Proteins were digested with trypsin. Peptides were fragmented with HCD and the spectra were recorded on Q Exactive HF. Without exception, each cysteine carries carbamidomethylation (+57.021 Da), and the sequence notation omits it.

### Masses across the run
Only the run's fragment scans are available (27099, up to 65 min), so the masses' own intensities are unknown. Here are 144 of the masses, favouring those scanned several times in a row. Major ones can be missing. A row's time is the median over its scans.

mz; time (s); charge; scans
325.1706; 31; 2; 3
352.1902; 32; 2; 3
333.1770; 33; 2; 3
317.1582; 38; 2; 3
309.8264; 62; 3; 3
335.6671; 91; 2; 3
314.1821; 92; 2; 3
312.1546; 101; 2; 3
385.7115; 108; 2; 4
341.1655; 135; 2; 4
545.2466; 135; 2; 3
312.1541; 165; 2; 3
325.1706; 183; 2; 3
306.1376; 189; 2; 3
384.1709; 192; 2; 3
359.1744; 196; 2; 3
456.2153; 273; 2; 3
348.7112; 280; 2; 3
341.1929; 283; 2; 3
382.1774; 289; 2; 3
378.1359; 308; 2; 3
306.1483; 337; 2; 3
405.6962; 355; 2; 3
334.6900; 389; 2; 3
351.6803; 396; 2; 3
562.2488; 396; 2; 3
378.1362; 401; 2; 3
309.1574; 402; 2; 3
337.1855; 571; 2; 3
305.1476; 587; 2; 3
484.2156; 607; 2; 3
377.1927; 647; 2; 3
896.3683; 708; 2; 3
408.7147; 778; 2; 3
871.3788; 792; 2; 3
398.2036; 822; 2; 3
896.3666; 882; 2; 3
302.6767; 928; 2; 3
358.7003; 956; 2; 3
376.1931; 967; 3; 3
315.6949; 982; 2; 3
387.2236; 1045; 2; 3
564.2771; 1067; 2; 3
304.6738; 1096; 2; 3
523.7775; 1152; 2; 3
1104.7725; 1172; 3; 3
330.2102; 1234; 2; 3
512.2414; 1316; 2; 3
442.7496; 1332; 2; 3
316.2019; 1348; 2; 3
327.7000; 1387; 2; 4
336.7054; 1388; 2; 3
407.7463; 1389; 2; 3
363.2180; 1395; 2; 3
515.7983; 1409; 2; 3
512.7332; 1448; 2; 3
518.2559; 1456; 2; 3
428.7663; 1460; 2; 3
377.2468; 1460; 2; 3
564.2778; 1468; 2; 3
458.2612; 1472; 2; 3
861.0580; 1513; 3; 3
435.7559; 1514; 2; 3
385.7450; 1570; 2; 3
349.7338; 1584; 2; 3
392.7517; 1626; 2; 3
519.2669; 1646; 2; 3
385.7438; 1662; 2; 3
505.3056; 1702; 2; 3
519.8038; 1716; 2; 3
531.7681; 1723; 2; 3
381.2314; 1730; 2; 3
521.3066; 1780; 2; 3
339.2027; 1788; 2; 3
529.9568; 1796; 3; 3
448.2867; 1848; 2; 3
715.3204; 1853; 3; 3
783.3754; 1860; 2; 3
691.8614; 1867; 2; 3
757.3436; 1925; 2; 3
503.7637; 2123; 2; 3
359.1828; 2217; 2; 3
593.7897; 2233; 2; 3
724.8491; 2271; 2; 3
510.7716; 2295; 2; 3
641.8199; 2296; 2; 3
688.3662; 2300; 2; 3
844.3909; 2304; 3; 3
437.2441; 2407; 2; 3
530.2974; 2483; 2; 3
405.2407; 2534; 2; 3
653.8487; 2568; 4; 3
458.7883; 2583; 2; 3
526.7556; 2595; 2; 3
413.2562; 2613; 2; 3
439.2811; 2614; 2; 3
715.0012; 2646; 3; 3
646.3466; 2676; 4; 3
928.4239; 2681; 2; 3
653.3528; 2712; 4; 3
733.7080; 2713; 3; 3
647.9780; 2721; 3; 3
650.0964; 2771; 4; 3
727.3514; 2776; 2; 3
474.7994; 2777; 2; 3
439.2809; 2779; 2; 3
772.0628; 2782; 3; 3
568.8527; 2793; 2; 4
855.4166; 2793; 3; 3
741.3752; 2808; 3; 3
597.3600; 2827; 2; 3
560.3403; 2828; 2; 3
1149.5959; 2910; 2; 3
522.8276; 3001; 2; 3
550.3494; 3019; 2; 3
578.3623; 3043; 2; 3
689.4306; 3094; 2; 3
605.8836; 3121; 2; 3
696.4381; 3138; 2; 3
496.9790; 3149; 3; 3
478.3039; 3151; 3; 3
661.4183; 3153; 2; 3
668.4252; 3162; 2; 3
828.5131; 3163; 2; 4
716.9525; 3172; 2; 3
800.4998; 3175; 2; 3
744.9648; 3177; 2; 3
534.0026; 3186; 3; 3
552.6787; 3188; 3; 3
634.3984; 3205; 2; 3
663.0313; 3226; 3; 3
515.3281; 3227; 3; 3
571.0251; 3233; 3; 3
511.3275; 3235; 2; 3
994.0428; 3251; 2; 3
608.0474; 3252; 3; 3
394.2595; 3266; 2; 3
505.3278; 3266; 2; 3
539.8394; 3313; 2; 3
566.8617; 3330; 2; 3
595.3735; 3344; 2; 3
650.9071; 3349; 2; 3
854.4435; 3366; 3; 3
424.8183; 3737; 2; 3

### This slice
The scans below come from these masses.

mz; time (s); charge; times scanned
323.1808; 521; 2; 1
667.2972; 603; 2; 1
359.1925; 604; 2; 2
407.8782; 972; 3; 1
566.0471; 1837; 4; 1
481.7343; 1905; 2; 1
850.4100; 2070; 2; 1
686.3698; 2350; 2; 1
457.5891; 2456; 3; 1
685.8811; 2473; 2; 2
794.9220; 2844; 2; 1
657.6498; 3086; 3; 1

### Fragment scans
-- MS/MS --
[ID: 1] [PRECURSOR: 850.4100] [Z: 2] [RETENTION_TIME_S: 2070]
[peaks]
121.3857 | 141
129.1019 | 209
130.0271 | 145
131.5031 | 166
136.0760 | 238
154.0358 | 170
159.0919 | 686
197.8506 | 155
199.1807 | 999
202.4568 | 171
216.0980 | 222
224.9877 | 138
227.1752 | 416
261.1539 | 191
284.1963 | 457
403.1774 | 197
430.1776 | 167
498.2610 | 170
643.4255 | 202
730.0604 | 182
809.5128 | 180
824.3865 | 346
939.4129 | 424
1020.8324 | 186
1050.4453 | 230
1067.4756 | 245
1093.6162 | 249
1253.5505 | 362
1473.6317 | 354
Matched peaks: 261.1539: y2 | 824.3865: y8 | 939.4129: y9 | 1067.4756: y10 | 1253.5505: y11 | 1473.6317: y13 | 227.1752: b2 | 284.1963: b3 | 129.1019: y1-H2O | 1050.4453: y10-NH3 | 199.1807: a2 | 216.0980: internal GTG | 136.0760: immonium Y | 159.0919: immonium W
Possible peptides:
* IIGYWQDGTGGQYNK (99%)

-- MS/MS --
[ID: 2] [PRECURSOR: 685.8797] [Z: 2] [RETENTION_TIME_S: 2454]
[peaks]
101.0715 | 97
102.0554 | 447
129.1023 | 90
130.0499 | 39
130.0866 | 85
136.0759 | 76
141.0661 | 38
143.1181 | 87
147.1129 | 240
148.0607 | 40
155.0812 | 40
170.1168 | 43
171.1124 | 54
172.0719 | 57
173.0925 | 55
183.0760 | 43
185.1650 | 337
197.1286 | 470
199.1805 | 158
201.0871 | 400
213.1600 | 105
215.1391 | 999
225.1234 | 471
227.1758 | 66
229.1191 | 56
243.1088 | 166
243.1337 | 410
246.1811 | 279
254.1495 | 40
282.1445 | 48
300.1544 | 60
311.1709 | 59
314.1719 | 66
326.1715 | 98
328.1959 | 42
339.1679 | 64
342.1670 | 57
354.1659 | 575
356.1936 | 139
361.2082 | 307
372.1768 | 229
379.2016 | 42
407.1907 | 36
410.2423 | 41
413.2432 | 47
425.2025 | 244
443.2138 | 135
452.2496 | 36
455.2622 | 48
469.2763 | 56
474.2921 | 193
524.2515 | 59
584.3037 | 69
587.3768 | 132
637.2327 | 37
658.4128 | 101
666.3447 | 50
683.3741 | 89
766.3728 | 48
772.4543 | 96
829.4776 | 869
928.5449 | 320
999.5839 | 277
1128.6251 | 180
Matched peaks: 147.1129: y1 | 246.1811: y2 | 361.2082: y3 | 474.2921: y4 | 587.3768: y5 | 658.4128: y6 | 772.4543: y7 | 829.4776: y8 | 928.5449: y9 | 999.5839: y10 | 1128.6251: y11 | 243.1337: b2 | 372.1768: b3 | 443.2138: b4 | 129.1023: y1-H2O | 130.0866: y1-NH3 | 225.1234: b2-H2O | 354.1659: b3-H2O | 425.2025: b4-H2O | 766.3728: b8-H2O | 102.0554: a1 | 215.1391: a2 | 143.1181: internal AV-CO | 171.1124: internal AV | 172.0719: internal GN | 173.0925: internal EA-CO | 183.0760: internal EA-H2O | 199.1805: internal LI-CO | 201.0871: internal EA | 227.1758: internal LI | 229.1191: internal ID | 243.1088: internal GNA | 282.1445: internal EAV-H2O | 300.1544: internal EAV | 314.1719: internal LEA | 356.1936: internal GNAL
Possible peptides:
* ELEAVGNALIDVK (99%)

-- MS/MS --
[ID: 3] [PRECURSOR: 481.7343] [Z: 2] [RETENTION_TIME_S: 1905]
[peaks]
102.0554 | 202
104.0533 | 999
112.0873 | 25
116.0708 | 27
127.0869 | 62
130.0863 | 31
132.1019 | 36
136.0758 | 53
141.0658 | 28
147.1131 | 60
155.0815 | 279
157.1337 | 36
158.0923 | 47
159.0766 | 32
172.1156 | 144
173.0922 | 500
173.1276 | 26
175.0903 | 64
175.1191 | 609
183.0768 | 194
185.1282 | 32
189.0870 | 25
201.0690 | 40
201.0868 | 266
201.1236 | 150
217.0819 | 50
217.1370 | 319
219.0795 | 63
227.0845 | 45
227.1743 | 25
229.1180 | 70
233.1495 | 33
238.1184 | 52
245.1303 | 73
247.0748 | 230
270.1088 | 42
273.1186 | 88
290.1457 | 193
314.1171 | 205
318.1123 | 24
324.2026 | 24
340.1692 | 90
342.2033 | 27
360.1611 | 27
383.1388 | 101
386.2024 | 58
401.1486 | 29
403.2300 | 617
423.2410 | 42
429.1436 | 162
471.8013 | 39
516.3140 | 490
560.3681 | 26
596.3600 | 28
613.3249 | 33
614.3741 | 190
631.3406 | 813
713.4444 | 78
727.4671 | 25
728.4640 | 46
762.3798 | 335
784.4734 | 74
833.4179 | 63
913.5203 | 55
Matched peaks: 175.1191: y1 | 290.1457: y2 | 403.2300: y3 | 516.3140: y4 | 631.3406: y5 | 762.3798: y6 | 833.4179: y7 | 201.0868: b2 | 158.0923: y1-NH3 | 273.1186: y2-NH3 | 386.2024: y3-NH3 | 613.3249: y5-H2O | 183.0768: b2-H2O | 314.1171: b3-H2O | 429.1436: b4-H2O | 102.0554: a1 | 173.0922: a2 | 201.1236: internal DI-CO | 219.0795: internal MD-CO | 227.1743: internal IL | 229.1180: internal DI | 247.0748: internal MD | 318.1123: internal AMD | 342.2033: internal DIL | 360.1611: internal MDI | 104.0533: immonium M | 112.0873: immonium R-NH3
Possible peptides:
* EAMDILDR (99%)

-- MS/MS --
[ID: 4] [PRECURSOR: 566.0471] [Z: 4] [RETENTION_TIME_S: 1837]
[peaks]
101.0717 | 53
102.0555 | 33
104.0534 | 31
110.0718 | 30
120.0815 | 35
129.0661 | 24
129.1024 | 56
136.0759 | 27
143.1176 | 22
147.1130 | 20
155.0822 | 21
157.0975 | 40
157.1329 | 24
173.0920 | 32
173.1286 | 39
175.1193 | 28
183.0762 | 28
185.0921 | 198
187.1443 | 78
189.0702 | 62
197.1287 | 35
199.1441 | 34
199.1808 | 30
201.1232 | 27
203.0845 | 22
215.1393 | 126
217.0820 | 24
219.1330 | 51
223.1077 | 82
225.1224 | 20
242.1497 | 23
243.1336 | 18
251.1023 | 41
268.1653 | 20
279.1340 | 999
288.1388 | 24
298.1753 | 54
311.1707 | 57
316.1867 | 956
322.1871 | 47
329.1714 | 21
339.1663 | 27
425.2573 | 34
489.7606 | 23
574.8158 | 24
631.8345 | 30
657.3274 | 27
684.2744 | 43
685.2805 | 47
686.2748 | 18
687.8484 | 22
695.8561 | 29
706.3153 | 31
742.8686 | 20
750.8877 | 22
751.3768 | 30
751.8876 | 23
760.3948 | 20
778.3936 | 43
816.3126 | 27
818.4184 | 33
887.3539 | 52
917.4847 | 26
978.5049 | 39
Matched peaks: 175.1193: y1 | 425.2573: y3 | 778.3936: y6 | 978.5049: y8 | 489.7606: y8^2+ | 574.8158: y10^2+ | 631.8345: y11^2+ | 695.8561: y12^2+ | 760.3948: y6-H2O | 750.8877: y13-H2O^2+ | 751.3768: y13-NH3^2+ | 183.0762: b2-H2O | 339.1663: b4-H2O | 102.0555: a1 | 173.0920: a2 | 101.0717: immonium Q | 110.0718: immonium H
Possible peptides:
* EAGVVSSLQQNGITVHTDHIR (90%)

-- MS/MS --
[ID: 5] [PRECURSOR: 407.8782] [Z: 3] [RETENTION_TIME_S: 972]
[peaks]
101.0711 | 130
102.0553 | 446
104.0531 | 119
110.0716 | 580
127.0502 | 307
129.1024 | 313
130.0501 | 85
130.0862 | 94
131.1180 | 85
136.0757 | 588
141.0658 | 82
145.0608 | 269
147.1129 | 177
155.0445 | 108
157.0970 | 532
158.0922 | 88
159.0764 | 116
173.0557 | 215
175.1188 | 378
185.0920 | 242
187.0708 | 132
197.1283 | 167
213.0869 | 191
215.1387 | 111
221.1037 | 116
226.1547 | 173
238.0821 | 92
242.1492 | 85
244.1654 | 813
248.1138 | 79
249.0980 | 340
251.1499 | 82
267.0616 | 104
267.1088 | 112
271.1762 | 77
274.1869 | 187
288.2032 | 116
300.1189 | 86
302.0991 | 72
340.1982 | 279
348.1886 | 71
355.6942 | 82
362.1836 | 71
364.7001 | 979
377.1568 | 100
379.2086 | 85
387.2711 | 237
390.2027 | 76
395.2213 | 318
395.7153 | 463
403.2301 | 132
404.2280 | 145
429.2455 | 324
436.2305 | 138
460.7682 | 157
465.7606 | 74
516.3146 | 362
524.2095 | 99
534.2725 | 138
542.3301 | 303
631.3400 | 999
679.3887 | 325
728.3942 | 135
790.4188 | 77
Matched peaks: 147.1129: y1 | 244.1654: y2 | 429.2455: y4 | 542.3301: y5 | 679.3887: y6 | 340.1982: y6^2+ | 404.2280: y7^2+ | 460.7682: y8^2+ | 173.0557: b2 | 302.0991: b3 | 129.1024: y1-H2O | 130.0862: y1-NH3 | 226.1547: y2-H2O | 790.4188: y7-NH3 | 395.7153: y7-NH3^2+ | 155.0445: b2-H2O | 145.0608: a2 | 379.2086: internal IQH | 436.2305: internal QHLG | 101.0711: immonium Q | 102.0553: immonium E | 110.0716: immonium H
Possible peptides:
* DGEIQHLGQPK (99%)

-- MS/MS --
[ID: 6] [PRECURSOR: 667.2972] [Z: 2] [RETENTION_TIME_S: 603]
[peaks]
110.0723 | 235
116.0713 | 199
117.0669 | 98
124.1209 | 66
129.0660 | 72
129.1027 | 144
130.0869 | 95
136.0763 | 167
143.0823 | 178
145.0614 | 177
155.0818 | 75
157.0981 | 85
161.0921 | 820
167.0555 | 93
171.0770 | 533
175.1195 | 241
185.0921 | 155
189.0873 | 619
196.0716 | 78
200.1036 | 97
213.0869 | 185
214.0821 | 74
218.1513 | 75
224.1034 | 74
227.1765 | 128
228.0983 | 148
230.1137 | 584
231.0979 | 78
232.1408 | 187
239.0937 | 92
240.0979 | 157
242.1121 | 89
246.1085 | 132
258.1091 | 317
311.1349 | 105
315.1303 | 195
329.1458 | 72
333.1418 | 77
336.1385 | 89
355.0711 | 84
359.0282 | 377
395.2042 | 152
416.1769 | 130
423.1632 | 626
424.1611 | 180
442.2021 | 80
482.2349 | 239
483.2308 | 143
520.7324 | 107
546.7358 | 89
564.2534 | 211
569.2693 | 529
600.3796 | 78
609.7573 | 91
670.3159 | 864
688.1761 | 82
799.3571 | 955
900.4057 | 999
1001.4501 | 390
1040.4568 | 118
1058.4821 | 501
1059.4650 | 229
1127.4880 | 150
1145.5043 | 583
Matched peaks: 175.1195: y1 | 232.1408: y2 | 395.2042: y3 | 482.2349: y4 | 569.2693: y5 | 670.3159: y6 | 799.3571: y7 | 900.4057: y8 | 1001.4501: y9 | 1058.4821: y10 | 1145.5043: y11 | 189.0873: b2 | 333.1418: b4 | 1040.4568: y10-H2O | 520.7324: y10-H2O^2+ | 1127.4880: y11-H2O | 564.2534: y11-H2O^2+ | 171.0770: b2-H2O | 258.1091: b3-H2O | 315.1303: b4-H2O | 416.1769: b5-H2O | 161.0921: a2 | 117.0669: internal SG-CO | 145.0614: internal SG | 213.0869: internal TE-H2O | 228.0983: internal SGT-H2O | 231.0979: internal TE | 246.1085: internal SGT | 136.0763: immonium Y
Possible peptides:
* TSSGTTETSSYGR (99%)

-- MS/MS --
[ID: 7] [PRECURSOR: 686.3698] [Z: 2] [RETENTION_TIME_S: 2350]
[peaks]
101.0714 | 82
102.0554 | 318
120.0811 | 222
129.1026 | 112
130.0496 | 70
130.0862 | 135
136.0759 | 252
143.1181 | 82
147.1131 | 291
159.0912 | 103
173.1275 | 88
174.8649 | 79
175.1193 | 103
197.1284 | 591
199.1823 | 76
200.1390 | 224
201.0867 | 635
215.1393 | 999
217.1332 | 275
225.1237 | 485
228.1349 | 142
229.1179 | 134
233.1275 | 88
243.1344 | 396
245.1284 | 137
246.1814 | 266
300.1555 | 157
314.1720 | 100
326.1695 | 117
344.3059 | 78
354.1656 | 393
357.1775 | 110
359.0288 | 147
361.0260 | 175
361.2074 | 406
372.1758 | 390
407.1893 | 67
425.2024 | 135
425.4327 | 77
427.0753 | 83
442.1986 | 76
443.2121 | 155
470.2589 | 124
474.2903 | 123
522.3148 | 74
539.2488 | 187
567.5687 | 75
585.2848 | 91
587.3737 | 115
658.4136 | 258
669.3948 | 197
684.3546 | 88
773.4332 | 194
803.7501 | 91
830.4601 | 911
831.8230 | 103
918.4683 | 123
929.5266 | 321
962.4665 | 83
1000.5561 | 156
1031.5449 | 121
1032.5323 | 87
Against scan 2, the neutral mass is about 0.98 Da heavier. Recurring here: scan 2's b3, b4, y1, y2, y3, y4, y5 and y6. Moved by the same mass: scan 2's y7 to 773.4332, y8 to 830.4601, y9 to 929.5266, y10 to 1000.5561.
Matched peaks: 147.1131: y1 | 246.1814: y2 | 361.2074: y3 | 474.2903: y4 | 587.3737: y5 | 658.4136: y6 | 773.4332: y7 | 830.4601: y8 | 929.5266: y9 | 1000.5561: y10 | 243.1344: b2 | 372.1758: b3 | 443.2121: b4 | 129.1026: y1-H2O | 130.0862: y1-NH3 | 225.1237: b2-H2O | 354.1656: b3-H2O | 425.2024: b4-H2O | 102.0554: a1 | 215.1393: a2 | 201.0867: internal EA | 228.1349: internal AVG | 229.1179: internal ID | 300.1555: internal EAV | 314.1720: internal LEA | 357.1775: internal EAVG
Possible peptides:
* ELEAVGN[Deamidated]ALIDVK (99%)

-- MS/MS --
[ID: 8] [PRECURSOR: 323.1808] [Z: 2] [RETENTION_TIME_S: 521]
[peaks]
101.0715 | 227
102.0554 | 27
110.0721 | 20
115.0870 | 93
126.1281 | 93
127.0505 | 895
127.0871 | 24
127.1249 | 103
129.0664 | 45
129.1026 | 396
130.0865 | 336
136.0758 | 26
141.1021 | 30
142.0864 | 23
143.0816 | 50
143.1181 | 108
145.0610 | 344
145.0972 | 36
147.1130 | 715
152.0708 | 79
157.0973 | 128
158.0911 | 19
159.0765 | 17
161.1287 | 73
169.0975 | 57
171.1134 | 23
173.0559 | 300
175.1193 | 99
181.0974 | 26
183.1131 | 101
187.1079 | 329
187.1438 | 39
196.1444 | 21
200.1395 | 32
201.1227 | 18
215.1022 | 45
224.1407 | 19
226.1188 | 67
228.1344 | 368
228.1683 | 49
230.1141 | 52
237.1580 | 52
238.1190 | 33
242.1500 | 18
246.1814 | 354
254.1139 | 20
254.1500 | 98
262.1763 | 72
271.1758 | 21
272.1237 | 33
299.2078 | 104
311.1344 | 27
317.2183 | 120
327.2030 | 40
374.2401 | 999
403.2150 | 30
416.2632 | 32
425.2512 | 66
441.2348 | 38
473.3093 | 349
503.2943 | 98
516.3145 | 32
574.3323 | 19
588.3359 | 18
Matched peaks: 147.1130: y1 | 246.1814: y2 | 317.2183: y3 | 374.2401: y4 | 473.3093: y5 | 237.1580: y5^2+ | 588.3359: y6 | 173.0559: b2 | 272.1237: b3 | 129.1026: y1-H2O | 130.0865: y1-NH3 | 299.2078: y3-H2O | 254.1139: b3-H2O | 311.1344: b4-H2O | 145.0610: a2 | 101.0715: internal GA-CO | 129.0664: internal GA | 143.1181: internal AV-CO | 157.0973: internal VG | 171.1134: internal AV | 187.1079: internal DV-CO | 215.1022: internal DV | 228.1344: internal VGA | 327.2030: internal VGAV
Possible peptides:
* GDVGAVK (99%)

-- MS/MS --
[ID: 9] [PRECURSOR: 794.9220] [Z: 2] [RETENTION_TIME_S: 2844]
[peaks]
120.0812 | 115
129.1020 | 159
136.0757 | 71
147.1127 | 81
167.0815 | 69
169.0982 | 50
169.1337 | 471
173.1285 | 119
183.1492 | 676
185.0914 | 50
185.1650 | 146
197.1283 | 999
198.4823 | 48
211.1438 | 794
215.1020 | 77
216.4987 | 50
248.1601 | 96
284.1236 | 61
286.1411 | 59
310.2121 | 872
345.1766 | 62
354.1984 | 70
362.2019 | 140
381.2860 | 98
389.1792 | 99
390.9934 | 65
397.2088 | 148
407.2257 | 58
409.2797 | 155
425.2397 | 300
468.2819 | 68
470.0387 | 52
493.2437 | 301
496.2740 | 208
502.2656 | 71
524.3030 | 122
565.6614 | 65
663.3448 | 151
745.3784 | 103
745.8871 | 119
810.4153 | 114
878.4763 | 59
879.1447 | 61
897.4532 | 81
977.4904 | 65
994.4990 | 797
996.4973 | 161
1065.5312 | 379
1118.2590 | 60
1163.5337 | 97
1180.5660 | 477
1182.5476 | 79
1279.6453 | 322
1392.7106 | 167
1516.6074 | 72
Matched peaks: 147.1127: y1 | 248.1601: y2 | 362.2019: y3 | 493.2437: y4 | 663.3448: y6 | 810.4153: y7 | 897.4532: y8 | 994.4990: y9 | 1065.5312: y10 | 1180.5660: y11 | 1279.6453: y12 | 1392.7106: y13 | 745.3784: y14^2+ | 197.1283: b2 | 310.2121: b3 | 409.2797: b4 | 524.3030: b5 | 129.1020: y1-H2O | 345.1766: y3-NH3 | 1163.5337: y11-NH3 | 169.1337: a2 | 381.2860: a4 | 167.0815: internal PS-H2O | 169.0982: internal AP | 183.1492: internal PL-CO | 185.0914: internal PS | 211.1438: internal PL | 215.1020: internal VD | 284.1236: internal DAP | 286.1411: internal VDA | 389.1792: internal PSFG | 425.2397: internal PLVD | 496.2740: internal PLVDA | 502.2656: internal PSFGI | 120.0812: immonium F
Possible peptides:
* VPLVDAPSFGIMNTK (99%)

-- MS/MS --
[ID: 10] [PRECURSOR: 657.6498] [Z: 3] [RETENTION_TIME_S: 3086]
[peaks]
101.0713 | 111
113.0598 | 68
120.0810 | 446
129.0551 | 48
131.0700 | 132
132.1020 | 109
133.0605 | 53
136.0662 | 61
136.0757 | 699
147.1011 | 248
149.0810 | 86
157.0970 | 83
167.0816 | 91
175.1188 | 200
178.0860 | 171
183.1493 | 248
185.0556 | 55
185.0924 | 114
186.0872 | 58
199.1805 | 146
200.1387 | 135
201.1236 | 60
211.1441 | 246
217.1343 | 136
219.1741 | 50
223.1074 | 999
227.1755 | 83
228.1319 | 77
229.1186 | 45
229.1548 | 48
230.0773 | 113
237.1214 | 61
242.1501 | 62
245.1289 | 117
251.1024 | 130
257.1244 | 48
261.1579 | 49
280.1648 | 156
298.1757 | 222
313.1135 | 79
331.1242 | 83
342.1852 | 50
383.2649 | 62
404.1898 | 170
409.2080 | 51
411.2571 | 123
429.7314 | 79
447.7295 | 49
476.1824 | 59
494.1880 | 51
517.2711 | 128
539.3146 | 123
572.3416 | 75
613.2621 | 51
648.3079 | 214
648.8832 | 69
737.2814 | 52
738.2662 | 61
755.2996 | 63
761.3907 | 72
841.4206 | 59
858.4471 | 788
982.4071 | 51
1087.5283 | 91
Matched peaks: 175.1188: y1 | 404.1898: y4 | 517.2711: y5 | 648.3079: y6 | 761.3907: y7 | 858.4471: y8 | 429.7314: y8^2+ | 230.0773: b2 | 331.1242: b3 | 494.1880: b4 | 841.4206: y8-NH3 | 313.1135: b3-H2O | 476.1824: b4-H2O | 738.2662: b6-H2O | 228.1319: internal LGG | 342.1852: internal PLM | 120.0810: immonium F | 136.0757: immonium Y
Possible peptides:
* DNTYFN[Deamidated]PFIPLMLGGDR (55%)
* DNTYFNPFIPLMLGGDR via the M+1 peak (35%)
The 1 Da shift has two readings: isotope or deamidation.

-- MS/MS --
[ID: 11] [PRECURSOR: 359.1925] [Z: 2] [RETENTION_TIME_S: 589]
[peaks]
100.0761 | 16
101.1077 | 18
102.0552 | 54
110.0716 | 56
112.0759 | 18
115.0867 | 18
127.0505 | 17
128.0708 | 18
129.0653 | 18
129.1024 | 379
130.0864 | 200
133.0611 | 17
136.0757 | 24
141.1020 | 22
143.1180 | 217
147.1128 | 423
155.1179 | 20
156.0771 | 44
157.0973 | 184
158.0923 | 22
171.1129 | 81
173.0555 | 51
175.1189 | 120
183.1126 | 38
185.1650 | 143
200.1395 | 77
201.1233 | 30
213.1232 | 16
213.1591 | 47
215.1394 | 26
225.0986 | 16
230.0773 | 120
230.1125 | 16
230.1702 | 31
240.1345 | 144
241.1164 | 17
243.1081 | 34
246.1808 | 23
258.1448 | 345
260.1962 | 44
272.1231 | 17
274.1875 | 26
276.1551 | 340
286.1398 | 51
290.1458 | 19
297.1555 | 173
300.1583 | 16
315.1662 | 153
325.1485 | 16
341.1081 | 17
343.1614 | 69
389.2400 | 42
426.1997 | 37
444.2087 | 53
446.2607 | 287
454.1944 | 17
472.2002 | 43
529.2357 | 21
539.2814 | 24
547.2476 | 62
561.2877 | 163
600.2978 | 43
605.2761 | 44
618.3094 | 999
Matched peaks: 147.1128: y1 | 276.1551: y2 | 389.2400: y3 | 446.2607: y4 | 561.2877: y5 | 618.3094: y6 | 157.0973: b2 | 272.1231: b3 | 130.0864: y1-NH3 | 258.1448: y2-H2O | 600.2978: y6-H2O | 129.1024: a2 | 143.1180: internal GI-CO | 171.1129: internal GI | 173.0555: internal GD | 230.0773: internal GDG | 286.1398: internal DGI | 343.1614: internal GDGI | 101.1077: immonium K | 102.0552: immonium E
Possible peptides:
* VGDGIEK (99%)

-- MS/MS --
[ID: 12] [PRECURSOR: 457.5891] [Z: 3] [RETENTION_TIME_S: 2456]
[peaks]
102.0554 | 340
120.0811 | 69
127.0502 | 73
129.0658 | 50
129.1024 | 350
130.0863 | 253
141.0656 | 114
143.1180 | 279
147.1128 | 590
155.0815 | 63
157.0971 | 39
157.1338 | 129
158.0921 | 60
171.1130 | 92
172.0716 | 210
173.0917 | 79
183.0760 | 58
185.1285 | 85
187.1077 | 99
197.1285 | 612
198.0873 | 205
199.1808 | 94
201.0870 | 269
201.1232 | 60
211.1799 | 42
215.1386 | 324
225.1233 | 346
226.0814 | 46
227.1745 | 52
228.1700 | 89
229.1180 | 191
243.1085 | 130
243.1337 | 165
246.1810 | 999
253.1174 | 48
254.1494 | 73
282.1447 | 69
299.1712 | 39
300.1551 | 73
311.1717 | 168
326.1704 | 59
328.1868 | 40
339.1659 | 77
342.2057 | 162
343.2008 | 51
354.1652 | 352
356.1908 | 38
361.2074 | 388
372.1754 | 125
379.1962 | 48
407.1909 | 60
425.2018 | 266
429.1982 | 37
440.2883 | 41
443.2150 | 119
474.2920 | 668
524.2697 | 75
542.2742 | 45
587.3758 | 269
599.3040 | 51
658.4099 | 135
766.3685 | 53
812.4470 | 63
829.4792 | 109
Same neutral mass as scan 2, at another charge and at about the same time. The peaks in common include that scan's b4, y1, y2, y3, y4, y5, y6 and y8.
Matched peaks: 147.1128: y1 | 246.1810: y2 | 361.2074: y3 | 474.2920: y4 | 587.3758: y5 | 658.4099: y6 | 829.4792: y8 | 243.1337: b2 | 372.1754: b3 | 443.2150: b4 | 599.3040: b6 | 129.1024: y1-H2O | 130.0863: y1-NH3 | 228.1700: y2-H2O | 343.2008: y3-H2O | 812.4470: y8-NH3 | 225.1233: b2-H2O | 354.1652: b3-H2O | 425.2018: b4-H2O | 524.2697: b5-H2O | 766.3685: b8-H2O | 102.0554: a1 | 215.1386: a2 | 143.1180: internal AV-CO | 157.0971: internal VG | 157.1338: internal AL-CO | 171.1130: internal AV | 172.0716: internal GN | 173.0917: internal EA-CO | 183.0760: internal EA-H2O | 185.1285: internal AL | 199.1808: internal LI-CO | 201.0870: internal EA | 201.1232: internal ID-CO | 227.1745: internal LI | 229.1180: internal ID | 243.1085: internal GNA | 282.1447: internal EAV-H2O | 299.1712: internal NAL | 300.1551: internal EAV | 328.1868: internal IDV | 356.1908: internal GNAL
Possible peptides:
* ELEAVGNALIDVK (99%)

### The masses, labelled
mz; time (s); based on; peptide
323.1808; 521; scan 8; GDVGAVK
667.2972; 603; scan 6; TSSGTTETSSYGR
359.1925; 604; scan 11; VGDGIEK
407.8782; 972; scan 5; DGEIQHLGQPK
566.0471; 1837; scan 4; EAGVVSSLQQNGITVHTDHIR
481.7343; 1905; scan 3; EAMDILDR
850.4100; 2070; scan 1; IIGYWQDGTGGQYNK
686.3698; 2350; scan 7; ELEAVGN[Deamidated]ALIDVK
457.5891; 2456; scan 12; ELEAVGNALIDVK
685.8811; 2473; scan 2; ELEAVGNALIDVK
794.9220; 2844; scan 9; VPLVDAPSFGIMNTK
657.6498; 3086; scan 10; DNTYFN[Deamidated]PFIPLMLGGDR (uncertain)